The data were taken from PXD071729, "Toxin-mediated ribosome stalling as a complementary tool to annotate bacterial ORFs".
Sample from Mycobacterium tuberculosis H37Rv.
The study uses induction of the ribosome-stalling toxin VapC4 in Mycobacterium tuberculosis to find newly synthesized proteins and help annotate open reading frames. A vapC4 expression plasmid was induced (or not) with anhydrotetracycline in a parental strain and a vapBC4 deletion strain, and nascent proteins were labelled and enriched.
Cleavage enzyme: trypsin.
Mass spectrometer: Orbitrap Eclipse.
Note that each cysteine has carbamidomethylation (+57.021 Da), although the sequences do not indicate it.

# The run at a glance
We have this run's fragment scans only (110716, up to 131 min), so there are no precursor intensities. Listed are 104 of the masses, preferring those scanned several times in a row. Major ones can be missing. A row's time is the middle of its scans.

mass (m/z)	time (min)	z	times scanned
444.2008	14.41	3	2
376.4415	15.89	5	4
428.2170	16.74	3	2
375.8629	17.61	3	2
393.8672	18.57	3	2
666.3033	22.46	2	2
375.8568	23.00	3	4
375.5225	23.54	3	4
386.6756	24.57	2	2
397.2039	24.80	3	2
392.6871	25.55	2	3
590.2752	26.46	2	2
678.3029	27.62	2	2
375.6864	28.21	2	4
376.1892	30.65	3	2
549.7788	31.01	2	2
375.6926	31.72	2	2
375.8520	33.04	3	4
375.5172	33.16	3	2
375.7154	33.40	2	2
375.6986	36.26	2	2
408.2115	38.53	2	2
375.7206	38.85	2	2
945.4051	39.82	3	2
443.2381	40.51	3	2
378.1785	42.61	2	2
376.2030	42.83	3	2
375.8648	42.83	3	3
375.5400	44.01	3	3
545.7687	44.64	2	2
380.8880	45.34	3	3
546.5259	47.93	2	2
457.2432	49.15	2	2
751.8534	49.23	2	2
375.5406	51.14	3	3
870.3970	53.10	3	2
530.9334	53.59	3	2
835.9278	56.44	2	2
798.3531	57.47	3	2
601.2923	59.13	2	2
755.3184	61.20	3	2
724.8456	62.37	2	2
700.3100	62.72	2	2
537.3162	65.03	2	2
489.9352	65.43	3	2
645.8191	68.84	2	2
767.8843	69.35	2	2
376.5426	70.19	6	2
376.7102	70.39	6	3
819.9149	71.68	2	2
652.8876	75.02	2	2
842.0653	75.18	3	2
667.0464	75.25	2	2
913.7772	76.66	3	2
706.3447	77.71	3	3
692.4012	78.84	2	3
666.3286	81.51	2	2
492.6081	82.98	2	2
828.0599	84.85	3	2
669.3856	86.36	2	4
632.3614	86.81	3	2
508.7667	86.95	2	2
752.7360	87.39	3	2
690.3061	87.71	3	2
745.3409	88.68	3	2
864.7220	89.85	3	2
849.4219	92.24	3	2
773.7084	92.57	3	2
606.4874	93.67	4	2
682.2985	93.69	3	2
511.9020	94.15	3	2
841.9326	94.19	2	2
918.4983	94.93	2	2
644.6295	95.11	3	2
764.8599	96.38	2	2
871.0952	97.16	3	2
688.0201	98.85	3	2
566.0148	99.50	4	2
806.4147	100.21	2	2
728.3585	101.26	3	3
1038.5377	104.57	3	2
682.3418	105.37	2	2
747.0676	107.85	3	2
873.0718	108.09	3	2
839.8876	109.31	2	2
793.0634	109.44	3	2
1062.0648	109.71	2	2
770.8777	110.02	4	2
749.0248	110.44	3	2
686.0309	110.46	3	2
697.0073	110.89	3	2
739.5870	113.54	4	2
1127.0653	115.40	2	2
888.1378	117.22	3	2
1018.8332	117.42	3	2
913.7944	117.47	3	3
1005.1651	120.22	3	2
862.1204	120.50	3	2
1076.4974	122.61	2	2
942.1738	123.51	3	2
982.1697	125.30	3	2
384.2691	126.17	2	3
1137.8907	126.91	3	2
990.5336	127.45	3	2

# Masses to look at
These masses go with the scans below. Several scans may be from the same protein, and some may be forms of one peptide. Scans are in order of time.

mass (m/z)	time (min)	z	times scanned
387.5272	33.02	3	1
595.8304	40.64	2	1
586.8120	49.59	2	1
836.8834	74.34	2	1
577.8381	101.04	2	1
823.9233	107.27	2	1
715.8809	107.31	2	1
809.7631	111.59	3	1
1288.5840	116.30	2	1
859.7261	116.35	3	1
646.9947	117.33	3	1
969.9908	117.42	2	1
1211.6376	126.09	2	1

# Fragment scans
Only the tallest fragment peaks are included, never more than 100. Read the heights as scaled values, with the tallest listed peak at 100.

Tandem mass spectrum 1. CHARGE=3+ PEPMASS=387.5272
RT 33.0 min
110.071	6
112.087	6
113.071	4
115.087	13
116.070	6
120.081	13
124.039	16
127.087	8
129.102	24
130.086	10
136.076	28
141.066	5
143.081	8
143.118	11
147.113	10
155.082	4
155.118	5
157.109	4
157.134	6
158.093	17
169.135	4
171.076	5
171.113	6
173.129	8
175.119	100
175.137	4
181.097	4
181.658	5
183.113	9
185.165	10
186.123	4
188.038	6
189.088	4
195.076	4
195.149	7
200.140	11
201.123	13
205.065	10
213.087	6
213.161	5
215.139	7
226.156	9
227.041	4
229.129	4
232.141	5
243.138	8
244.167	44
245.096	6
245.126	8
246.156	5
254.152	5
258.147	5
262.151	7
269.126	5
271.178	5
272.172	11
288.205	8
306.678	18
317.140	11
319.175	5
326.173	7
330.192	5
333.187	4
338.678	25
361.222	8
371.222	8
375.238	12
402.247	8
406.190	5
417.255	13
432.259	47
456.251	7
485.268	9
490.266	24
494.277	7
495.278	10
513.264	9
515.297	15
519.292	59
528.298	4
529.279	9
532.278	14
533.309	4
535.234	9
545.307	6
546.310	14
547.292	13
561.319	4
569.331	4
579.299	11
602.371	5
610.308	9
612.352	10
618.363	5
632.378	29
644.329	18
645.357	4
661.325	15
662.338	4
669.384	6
Fragment matches: immonium R-17 at 112.09; y1-18 at 157.11; y1-17 at 158.09; y1 at 175.12; b2 at 317.14; y3 at 406.19; a4 at 485.27; b4 at 513.26; y4 at 535.23
Candidate peptides:
* RCPVIEACR [probable]
From: Redox- and pH-responsive transcriptional regulator WhiB3 (whiB3, P9WF41)
Probably co-isolated: AALSAVSR [z=2] - b2 at 143.08; y2 at 262.15; y3 at 361.22; y4 at 432.26; y5 at 519.29; y6 at 632.38

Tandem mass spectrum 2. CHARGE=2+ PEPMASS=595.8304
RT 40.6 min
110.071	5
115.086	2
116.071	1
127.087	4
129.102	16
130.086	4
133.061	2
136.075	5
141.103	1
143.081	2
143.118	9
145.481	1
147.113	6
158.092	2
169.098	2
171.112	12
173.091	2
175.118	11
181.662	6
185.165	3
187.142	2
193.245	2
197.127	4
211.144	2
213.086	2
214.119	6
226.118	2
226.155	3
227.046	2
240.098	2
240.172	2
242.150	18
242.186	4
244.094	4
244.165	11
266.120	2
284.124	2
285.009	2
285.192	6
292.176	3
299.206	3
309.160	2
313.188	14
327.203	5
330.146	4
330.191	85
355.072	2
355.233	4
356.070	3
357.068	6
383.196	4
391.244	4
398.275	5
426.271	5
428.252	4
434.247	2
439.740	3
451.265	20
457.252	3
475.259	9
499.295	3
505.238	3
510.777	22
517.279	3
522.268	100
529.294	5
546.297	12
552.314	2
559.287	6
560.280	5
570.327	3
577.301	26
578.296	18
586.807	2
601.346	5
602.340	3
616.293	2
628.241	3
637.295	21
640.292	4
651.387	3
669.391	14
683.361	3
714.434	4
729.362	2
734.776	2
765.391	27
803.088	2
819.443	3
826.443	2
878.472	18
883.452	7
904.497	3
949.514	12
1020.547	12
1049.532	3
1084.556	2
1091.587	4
Fragment matches: AA-28 internal at 115.09; immonium Y at 136.08; AA internal at 143.08; a2 at 143.12; y1-17 at 158.09; b2 at 171.11; y1 at 175.12; DP internal at 213.09; AAA internal at 214.12; b3 at 242.15; LK internal at 242.19; a4 at 285.19; b4 at 313.19; AAAL internal at 327.20; y6^2 at 383.20; a5 at 398.28; b5 at 426.27; ALKD internal at 428.25; y7^2 at 439.74; y8^2 at 475.26; y4-17 at 505.24; y9^2 at 510.78; y4 at 522.27; y10^2 at 546.30; y5 at 637.30; b7-18 at 651.39; b7 at 669.39; y6 at 765.39; y7 at 878.47; y8 at 949.51; y9 at 1020.55; y10 at 1091.59
Candidate peptides:
* VAAALKDPSYR [secure]
From: ESX-1 secretion system protein EccA1 (eccA1, P9WPH9)

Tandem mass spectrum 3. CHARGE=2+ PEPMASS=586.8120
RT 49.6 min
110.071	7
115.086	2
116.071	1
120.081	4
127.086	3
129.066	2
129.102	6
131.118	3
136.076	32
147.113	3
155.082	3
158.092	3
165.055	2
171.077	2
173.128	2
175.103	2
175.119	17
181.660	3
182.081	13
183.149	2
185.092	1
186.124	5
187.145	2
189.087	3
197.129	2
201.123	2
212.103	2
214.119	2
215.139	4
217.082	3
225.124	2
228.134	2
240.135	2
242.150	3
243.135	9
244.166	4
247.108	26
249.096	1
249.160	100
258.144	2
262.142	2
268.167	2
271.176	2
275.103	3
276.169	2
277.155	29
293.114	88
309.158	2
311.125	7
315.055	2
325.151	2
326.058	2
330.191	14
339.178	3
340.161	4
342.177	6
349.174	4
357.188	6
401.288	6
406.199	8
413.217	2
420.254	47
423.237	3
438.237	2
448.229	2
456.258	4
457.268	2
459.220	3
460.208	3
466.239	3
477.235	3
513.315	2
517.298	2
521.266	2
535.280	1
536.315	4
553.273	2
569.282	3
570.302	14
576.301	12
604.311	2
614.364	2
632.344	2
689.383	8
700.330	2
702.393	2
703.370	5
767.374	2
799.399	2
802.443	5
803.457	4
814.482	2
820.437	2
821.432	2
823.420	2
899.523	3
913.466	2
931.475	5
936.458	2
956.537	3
Fragment matches: y1-18 at 129.10; y1 at 147.11; a2 at 189.09; b2 at 217.08; y2 at 262.14; y3 at 349.17; y4-18 at 459.22; y4-17 at 460.21; y4 at 477.24; y5 at 576.30; y6 at 689.38; y8 at 899.52; y9 at 956.54
Candidate peptides:
* TDGPLIVQSDK [probable]
From: DNA 3'-5' helicase XPB (XPB, O53873)

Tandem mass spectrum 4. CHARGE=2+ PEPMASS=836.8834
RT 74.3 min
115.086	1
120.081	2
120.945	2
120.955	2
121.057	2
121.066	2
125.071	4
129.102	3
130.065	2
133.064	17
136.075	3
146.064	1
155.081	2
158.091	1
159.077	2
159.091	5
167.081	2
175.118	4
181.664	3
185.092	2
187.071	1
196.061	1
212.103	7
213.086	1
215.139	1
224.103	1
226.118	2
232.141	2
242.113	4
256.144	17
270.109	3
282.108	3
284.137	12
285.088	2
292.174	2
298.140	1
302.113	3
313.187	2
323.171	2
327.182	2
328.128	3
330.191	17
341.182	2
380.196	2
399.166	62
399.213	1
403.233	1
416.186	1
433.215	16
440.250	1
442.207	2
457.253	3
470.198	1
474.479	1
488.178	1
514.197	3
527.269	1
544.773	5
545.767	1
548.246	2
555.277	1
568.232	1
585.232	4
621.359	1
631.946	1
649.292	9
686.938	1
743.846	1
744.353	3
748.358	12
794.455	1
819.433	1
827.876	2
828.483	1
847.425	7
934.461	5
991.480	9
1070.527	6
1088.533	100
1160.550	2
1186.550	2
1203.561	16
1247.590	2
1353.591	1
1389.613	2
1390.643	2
Fragment matches: PG internal at 155.08; y1-17 at 158.09; a2 at 159.08; immonium W at 159.09; y1 at 175.12; DP-28 internal at 185.09; b2 at 187.07; DP internal at 213.09; PGS-18 internal at 224.10; y2 at 232.14; PGS internal at 242.11; PW-28 internal at 256.14; DPG internal at 270.11; PW internal at 284.14; WD internal at 302.11; PGSV internal at 341.18; DPW internal at 399.17; y4-17 at 416.19; y4 at 433.22; PGSVV internal at 440.25; a4 at 442.21; b4 at 470.20; DPWD internal at 514.20; y11^2 at 544.77; y5 at 548.25; b5 at 585.23; y6 at 649.29; y14^2 at 743.85; y7 at 748.36; precursor-18^2 at 827.88; y8 at 847.43; y9 at 934.46; y10 at 991.48; y11-18 at 1070.53; y11 at 1088.53; y12-17 at 1186.55; y12 at 1203.56
Candidate peptides:
* ADPWDPGSVVTDNSGR [secure]
From: ESX-1 secretion system protein EccA1 (eccA1, P9WPH9)

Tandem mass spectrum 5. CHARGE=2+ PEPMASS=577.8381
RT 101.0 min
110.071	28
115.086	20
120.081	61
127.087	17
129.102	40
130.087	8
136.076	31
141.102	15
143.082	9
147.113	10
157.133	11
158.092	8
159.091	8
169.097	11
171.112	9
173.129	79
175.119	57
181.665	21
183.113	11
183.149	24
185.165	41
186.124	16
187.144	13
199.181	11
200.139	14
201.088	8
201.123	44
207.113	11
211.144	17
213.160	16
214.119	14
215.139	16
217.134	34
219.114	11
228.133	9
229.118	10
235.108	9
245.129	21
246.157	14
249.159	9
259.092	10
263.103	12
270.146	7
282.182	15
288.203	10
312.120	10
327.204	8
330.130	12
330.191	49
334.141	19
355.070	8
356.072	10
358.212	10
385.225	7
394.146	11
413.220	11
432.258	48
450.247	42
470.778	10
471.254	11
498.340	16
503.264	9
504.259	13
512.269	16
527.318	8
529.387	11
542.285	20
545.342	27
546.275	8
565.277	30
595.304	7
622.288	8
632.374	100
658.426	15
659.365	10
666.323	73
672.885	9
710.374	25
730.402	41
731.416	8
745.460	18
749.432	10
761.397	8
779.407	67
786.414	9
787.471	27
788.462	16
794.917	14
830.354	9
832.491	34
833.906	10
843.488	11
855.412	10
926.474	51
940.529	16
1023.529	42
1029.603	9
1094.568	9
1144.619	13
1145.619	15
Fragment matches: y1-17 at 158.09; immonium W at 159.09; y1 at 175.12; a2 at 187.14; b2 at 215.14; y2 at 246.16; y8^2 at 470.78; y4 at 546.28; y5 at 659.37; y6 at 730.40; y7 at 843.49; y8 at 940.53
Candidate peptides:
* ITPLALWNAR [probable]
From: DNA 3'-5' helicase XPB (XPB, O53873)
Probably co-isolated: LVEEAPAPFLTDFQR [z=3] - b2 at 213.16; y3 at 450.25; b5 at 542.29; y4 at 565.28; y5 at 666.32; b7 at 710.37; y6 at 779.41; y7 at 926.47; y8 at 1023.53; y9 at 1094.57

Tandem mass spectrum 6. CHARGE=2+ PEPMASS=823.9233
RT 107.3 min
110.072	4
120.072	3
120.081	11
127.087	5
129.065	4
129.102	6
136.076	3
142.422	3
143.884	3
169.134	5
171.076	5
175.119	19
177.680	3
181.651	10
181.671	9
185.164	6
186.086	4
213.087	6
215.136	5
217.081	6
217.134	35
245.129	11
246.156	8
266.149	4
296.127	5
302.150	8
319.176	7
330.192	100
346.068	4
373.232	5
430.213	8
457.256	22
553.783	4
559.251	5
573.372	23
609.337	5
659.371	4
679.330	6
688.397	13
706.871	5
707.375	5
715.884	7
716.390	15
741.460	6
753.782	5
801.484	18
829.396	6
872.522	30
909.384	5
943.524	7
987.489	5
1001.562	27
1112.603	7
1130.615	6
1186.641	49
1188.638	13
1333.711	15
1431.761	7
Fragment matches: immonium F at 120.08; y1 at 175.12; b2 at 217.08; y2 at 246.16; b3-18 at 296.13; PFG internal at 302.15; PFGQE internal at 559.25; y5 at 573.37; y6 at 688.40; y13-17^2 at 707.38; y13^2 at 715.88; y7 at 801.48; y8 at 872.52; y9 at 1001.56; y10-17 at 1112.60; y11 at 1186.64; y12 at 1333.71
Candidate peptides:
* TDPFGQEALDTLLAR [secure]
From: ESX-1 secretion system protein EccA1 (eccA1, P9WPH9)

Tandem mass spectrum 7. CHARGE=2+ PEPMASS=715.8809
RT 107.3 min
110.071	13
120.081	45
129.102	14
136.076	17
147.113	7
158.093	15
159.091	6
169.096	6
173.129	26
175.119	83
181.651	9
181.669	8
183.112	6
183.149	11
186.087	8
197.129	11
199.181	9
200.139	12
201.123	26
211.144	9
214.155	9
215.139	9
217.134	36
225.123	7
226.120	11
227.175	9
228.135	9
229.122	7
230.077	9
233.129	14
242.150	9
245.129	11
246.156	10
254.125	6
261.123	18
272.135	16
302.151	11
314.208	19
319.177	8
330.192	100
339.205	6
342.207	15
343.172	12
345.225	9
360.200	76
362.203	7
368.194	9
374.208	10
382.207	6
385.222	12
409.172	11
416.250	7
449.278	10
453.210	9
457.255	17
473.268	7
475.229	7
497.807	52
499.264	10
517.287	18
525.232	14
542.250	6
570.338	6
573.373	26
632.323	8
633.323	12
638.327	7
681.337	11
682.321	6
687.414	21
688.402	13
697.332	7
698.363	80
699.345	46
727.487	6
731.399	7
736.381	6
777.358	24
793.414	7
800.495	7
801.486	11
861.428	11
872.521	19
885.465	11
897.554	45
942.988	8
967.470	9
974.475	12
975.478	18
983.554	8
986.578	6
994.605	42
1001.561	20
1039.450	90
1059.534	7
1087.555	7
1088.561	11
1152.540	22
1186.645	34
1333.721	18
Relative to scan 6, this peptide measures about 216.08 Da lighter. Shared peaks include scan 6's y2, y5, y6, y7, y8, y9, y11 and y12.
Fragment matches: immonium F at 120.08; y1-17 at 158.09; y1 at 175.12; a2 at 217.13; b2 at 245.13; y2 at 246.16; b3 at 302.15; y5 at 573.37; y6 at 688.40; y7 at 801.49; y8 at 872.52; y9-18 at 983.55; y9 at 1001.56; y11 at 1186.65; y12 at 1333.72
Candidate peptides:
* PFGQEALDTLLAR [probable]
From: ESX-1 secretion system protein EccA1 (eccA1, P9WPH9)

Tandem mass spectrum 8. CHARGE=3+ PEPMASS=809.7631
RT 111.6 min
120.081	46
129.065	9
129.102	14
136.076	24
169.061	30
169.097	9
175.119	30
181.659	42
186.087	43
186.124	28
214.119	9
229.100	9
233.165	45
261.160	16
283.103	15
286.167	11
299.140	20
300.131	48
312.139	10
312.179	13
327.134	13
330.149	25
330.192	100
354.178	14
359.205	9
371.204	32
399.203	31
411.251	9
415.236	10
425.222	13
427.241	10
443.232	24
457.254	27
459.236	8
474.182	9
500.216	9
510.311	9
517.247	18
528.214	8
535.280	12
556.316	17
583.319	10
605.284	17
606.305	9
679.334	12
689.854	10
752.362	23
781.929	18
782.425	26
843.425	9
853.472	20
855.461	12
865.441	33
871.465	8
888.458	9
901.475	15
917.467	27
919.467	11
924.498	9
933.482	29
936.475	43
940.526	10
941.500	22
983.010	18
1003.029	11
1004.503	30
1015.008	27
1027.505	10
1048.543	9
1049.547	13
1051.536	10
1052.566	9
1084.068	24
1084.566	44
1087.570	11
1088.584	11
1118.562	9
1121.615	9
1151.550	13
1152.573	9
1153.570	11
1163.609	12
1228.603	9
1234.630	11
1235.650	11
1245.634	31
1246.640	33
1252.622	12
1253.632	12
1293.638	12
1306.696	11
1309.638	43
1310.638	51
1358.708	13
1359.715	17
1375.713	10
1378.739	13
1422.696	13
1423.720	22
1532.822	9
Fragment matches: immonium F at 120.08; y1 at 175.12; AAA internal at 214.12; a2 at 233.17; b2 at 261.16; b4-18 at 371.20; y5 at 605.28; b16^2 at 689.85; y6 at 752.36; b18^2 at 781.93; b18^2 iso1 at 782.43; y7 at 865.44; y8-17 at 919.47; y8 at 936.48; y22^2 at 1048.54; y9 at 1049.55; y23^2 at 1084.07; y23^2 iso1 at 1084.57; b24-17^2 at 1118.56; y10 at 1163.61; y11 at 1234.63; y13-18 at 1358.71; y13-17 at 1359.72; b16 at 1378.74; y15 at 1532.82
Candidate peptides:
* FLAGAAGVAHGVAAANLALFTEAER [probable]
From: ESX-1 secretion system protein EccA1 (eccA1, P9WPH9)
Probably co-isolated: GQNVYPMTLLGTFSPYM[Oxidation]VVHR [z=3] - b2 at 186.09; b3 at 300.13; y2 at 312.18; y4 at 510.31; y7 at 917.47; y8 at 1004.50; y10 at 1252.62; y11 at 1309.64

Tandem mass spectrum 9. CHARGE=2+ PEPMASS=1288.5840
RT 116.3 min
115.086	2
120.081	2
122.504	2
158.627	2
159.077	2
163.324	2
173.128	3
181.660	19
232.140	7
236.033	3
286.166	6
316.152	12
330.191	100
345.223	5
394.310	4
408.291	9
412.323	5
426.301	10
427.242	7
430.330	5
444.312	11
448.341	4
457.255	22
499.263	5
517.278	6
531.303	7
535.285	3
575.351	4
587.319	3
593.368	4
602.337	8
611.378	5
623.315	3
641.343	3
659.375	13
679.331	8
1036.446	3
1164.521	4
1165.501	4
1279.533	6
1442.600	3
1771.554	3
Fragment matches: immonium F at 120.08; a2 at 173.13; y2 at 232.14; b3 at 316.15; y3 at 345.22; y4 at 531.30; y5 at 602.34; y10 at 1164.52; y11 at 1279.53; y12 at 1442.60
Candidate peptides:
* SLDLFTEITNYDESACDAWIGR [probable]
From: ESX-1 secretion system protein EccA1 (eccA1, P9WPH9)

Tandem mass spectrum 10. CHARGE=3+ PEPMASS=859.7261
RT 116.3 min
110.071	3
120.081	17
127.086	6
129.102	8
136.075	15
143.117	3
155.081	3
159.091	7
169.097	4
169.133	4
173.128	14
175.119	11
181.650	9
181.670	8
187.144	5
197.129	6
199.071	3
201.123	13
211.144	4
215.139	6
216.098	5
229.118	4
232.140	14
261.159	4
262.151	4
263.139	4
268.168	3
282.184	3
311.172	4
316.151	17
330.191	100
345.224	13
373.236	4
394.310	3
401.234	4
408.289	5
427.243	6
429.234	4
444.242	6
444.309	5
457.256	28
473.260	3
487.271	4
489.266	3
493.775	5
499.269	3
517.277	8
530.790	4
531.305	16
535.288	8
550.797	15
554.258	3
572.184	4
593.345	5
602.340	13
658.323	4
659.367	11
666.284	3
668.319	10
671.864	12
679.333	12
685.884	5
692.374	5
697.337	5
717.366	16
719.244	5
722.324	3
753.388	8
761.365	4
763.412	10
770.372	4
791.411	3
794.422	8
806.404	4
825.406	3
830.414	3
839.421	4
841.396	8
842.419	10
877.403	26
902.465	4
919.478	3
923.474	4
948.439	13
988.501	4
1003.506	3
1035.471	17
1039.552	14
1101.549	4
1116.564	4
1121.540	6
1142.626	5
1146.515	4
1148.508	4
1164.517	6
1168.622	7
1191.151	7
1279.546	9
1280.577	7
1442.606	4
Fragment matches: immonium F at 120.08; immonium Y at 136.08; immonium W at 159.09; a2 at 173.13; y1 at 175.12; b2 at 201.12; y2 at 232.14; b3 at 316.15; y3 at 345.22; b4 at 429.23; y4 at 531.31; y5 at 602.34; y6 at 717.37; b7 at 806.40; y7 at 877.40; b8 at 919.48; y8 at 948.44; y9 at 1035.47; b10-18 at 1116.56; y10-18 at 1146.52; y10 at 1164.52; y11 at 1279.55; y12 at 1442.61
Candidate peptides:
* SLDLFTEITNYDESACDAWIGR as its M+1 isotope [secure]
From: ESX-1 secretion system protein EccA1 (eccA1, P9WPH9)

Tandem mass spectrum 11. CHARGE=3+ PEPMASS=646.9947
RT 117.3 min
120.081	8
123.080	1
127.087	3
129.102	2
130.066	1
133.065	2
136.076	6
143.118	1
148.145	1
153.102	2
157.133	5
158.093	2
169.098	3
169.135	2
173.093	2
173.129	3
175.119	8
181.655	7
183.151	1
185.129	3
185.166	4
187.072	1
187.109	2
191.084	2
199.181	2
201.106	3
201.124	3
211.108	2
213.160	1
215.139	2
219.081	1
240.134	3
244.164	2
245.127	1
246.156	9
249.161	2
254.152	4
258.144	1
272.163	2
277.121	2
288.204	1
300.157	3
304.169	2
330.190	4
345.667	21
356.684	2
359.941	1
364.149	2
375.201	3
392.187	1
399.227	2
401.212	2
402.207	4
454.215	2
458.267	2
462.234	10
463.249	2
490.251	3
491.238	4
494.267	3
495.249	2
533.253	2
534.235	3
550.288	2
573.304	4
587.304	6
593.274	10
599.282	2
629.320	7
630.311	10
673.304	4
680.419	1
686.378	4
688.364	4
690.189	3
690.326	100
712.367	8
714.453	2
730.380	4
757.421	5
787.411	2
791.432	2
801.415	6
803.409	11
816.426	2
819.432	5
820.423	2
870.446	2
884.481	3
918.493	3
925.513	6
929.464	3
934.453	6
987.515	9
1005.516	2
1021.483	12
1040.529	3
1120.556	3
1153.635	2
Fragment matches: immonium F at 120.08; a2 at 157.13; y1-17 at 158.09; VS-18 internal at 169.10; SL-28 internal at 173.13; y1 at 175.12; b2 at 185.13; VS internal at 187.11; SM-28 internal at 191.08; SL internal at 201.12; SM internal at 219.08; SAV-18 internal at 240.13; a3 at 244.16; y2 at 246.16; b3-18 at 254.15; SAV internal at 258.14; b3 at 272.16; FE internal at 277.12; y6^2 at 345.67; FES internal at 364.15; y3 at 375.20; y7^2 at 402.21; y4 at 462.23; y5 at 593.27; y6-17 at 673.30; y6 at 690.33; b7-18 at 730.38; a8 at 791.43; b8-18 at 801.42; y7 at 803.41; b8 at 819.43; b9 at 918.49; y8 at 934.45; b10-18 at 987.52; b10 at 1005.52; y9 at 1021.48; y10 at 1120.56
Candidate peptides:
* LASLFESAVSMLPMSEAR [secure]
From: ESX-1 secretion system protein EccA1 (eccA1, P9WPH9)

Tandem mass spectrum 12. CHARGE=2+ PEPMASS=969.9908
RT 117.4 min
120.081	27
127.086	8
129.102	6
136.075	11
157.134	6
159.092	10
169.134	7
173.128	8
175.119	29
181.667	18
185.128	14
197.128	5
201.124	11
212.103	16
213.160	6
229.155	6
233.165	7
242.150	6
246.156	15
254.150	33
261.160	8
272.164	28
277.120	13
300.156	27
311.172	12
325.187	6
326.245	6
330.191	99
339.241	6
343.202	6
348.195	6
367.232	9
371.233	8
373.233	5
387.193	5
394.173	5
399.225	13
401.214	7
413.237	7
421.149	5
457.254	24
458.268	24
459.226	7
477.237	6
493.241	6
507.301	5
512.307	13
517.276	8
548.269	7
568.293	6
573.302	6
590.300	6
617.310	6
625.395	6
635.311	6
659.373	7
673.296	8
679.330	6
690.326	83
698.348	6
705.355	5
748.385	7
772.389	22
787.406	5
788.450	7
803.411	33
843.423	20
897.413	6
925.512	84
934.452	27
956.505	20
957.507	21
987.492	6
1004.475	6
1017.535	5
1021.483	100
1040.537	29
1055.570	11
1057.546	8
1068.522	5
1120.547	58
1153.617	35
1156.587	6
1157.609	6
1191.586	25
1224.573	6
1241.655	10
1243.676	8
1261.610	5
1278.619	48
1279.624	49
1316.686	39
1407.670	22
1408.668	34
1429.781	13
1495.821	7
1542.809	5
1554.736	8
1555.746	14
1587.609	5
Same neutral mass as scan 11, at another charge and at about the same time. The peaks in common include that scan's b3, y1, y2, y6, y7, y8, y9 and y10.
Fragment matches: immonium F at 120.08; a2 at 157.13; y1 at 175.12; b2 at 185.13; y2 at 246.16; b3-18 at 254.15; b3 at 272.16; SLF internal at 348.20; b4-18 at 367.23; SLFE internal at 477.24; y6-17 at 673.30; y6 at 690.33; b7 at 748.39; y7 at 803.41; y8 at 934.45; y9 at 1021.48; y10 at 1120.55; y11 at 1191.59; y12-17 at 1261.61; y12 at 1278.62; y12 iso1 at 1279.62; y13 at 1407.67; y13 iso1 at 1408.67; y14 at 1554.74; y14 iso1 at 1555.75
Candidate peptides:
* LASLFESAVSMLPMSEAR [secure]
From: ESX-1 secretion system protein EccA1 (eccA1, P9WPH9)
Probably co-isolated: QAPNVFSVDGPVTTGPVWVLAGFGAQHR [z=3] - y5 at 568.29; y7 at 772.39; y8 at 843.42; y9 at 956.51; y10 at 1055.57; y11 at 1241.66

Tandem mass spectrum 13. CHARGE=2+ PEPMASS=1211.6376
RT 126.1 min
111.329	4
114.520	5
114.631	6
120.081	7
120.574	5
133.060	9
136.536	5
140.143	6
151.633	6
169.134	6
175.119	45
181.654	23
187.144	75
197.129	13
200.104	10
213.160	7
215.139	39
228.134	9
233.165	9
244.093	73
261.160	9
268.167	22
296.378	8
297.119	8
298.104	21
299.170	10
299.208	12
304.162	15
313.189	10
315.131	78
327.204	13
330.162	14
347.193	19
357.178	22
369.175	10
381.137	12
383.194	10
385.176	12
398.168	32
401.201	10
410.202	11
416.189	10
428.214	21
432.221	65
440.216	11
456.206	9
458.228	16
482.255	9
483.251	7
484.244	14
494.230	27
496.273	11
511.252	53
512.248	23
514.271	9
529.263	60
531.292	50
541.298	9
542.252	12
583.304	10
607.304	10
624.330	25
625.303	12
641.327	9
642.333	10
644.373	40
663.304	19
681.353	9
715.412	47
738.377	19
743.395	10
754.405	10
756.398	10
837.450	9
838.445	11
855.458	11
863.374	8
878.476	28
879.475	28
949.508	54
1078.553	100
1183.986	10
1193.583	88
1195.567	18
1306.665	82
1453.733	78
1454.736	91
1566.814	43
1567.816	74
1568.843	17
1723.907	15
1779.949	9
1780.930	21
Fragment matches: immonium F at 120.08; y1 at 175.12; a2 at 187.14; b2-18 at 197.13; QA internal at 200.10; VL internal at 213.16; b2 at 215.14; VQ internal at 228.13; LF-28 internal at 233.17; DQ internal at 244.09; LF internal at 261.16; ALGG internal at 299.17; y2 at 304.16; QAL internal at 313.19; DQA internal at 315.13; LGGV internal at 327.20; b3 at 330.16; IDQ internal at 357.18; IDQA internal at 428.21; y3 at 432.22; b4-18 at 440.22; b4 at 458.23; b5-18 at 511.25; b5 at 529.26; y4 at 531.29; b6-18 at 624.33; y5 at 644.37; b7-18 at 681.35; y6 at 715.41; b8-18 at 738.38; b8 at 756.40; b9-18 at 837.45; b9 at 855.46; y7 at 878.48; y7 iso1 at 879.48; y8 at 949.51; y9 at 1078.55; y10 at 1193.58; y11 at 1306.67; y12 at 1453.73; y12 iso1 at 1454.74; y13 at 1566.81; y13 iso1 at 1567.82; y16 at 1779.95
Candidate peptides:
* TIDQALGGVLFIDEAYALVQER as its M+1 isotope [secure]
From: ESX-1 secretion system protein EccA1 (eccA1, P9WPH9)

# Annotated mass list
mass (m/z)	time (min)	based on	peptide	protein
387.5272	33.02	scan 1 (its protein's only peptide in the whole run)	RCPVIEACR	whiB3 (rests on one peptide)
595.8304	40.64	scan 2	VAAALKDPSYR	eccA1
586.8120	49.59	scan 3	TDGPLIVQSDK	XPB
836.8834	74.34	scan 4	ADPWDPGSVVTDNSGR	eccA1
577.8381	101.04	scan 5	ITPLALWNAR	XPB
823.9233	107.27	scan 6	TDPFGQEALDTLLAR	eccA1
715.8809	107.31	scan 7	PFGQEALDTLLAR	eccA1
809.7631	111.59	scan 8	FLAGAAGVAHGVAAANLALFTEAER	eccA1
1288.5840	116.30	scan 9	SLDLFTEITNYDESACDAWIGR	eccA1
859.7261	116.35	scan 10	SLDLFTEITNYDESACDAWIGR as its M+1 isotope	eccA1
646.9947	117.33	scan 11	LASLFESAVSMLPMSEAR	eccA1
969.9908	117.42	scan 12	LASLFESAVSMLPMSEAR	eccA1
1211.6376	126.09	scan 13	TIDQALGGVLFIDEAYALVQER as its M+1 isotope	eccA1

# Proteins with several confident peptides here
- Scans 2, 4, 6, 7, 8, 9, 10, 11, 12 and 13: 8 peptides of ESX-1 secretion system protein EccA1 (eccA1, P9WPH9). These scans cover residues 5-44, 166-190, 241-251, 264-279, 385-406 and 410-424 of its 573 residues.
- Scans 3 and 5: 2 peptides of DNA 3'-5' helicase XPB (XPB, O53873). These scans cover residues 2-12 and 48-57 of its 549 residues.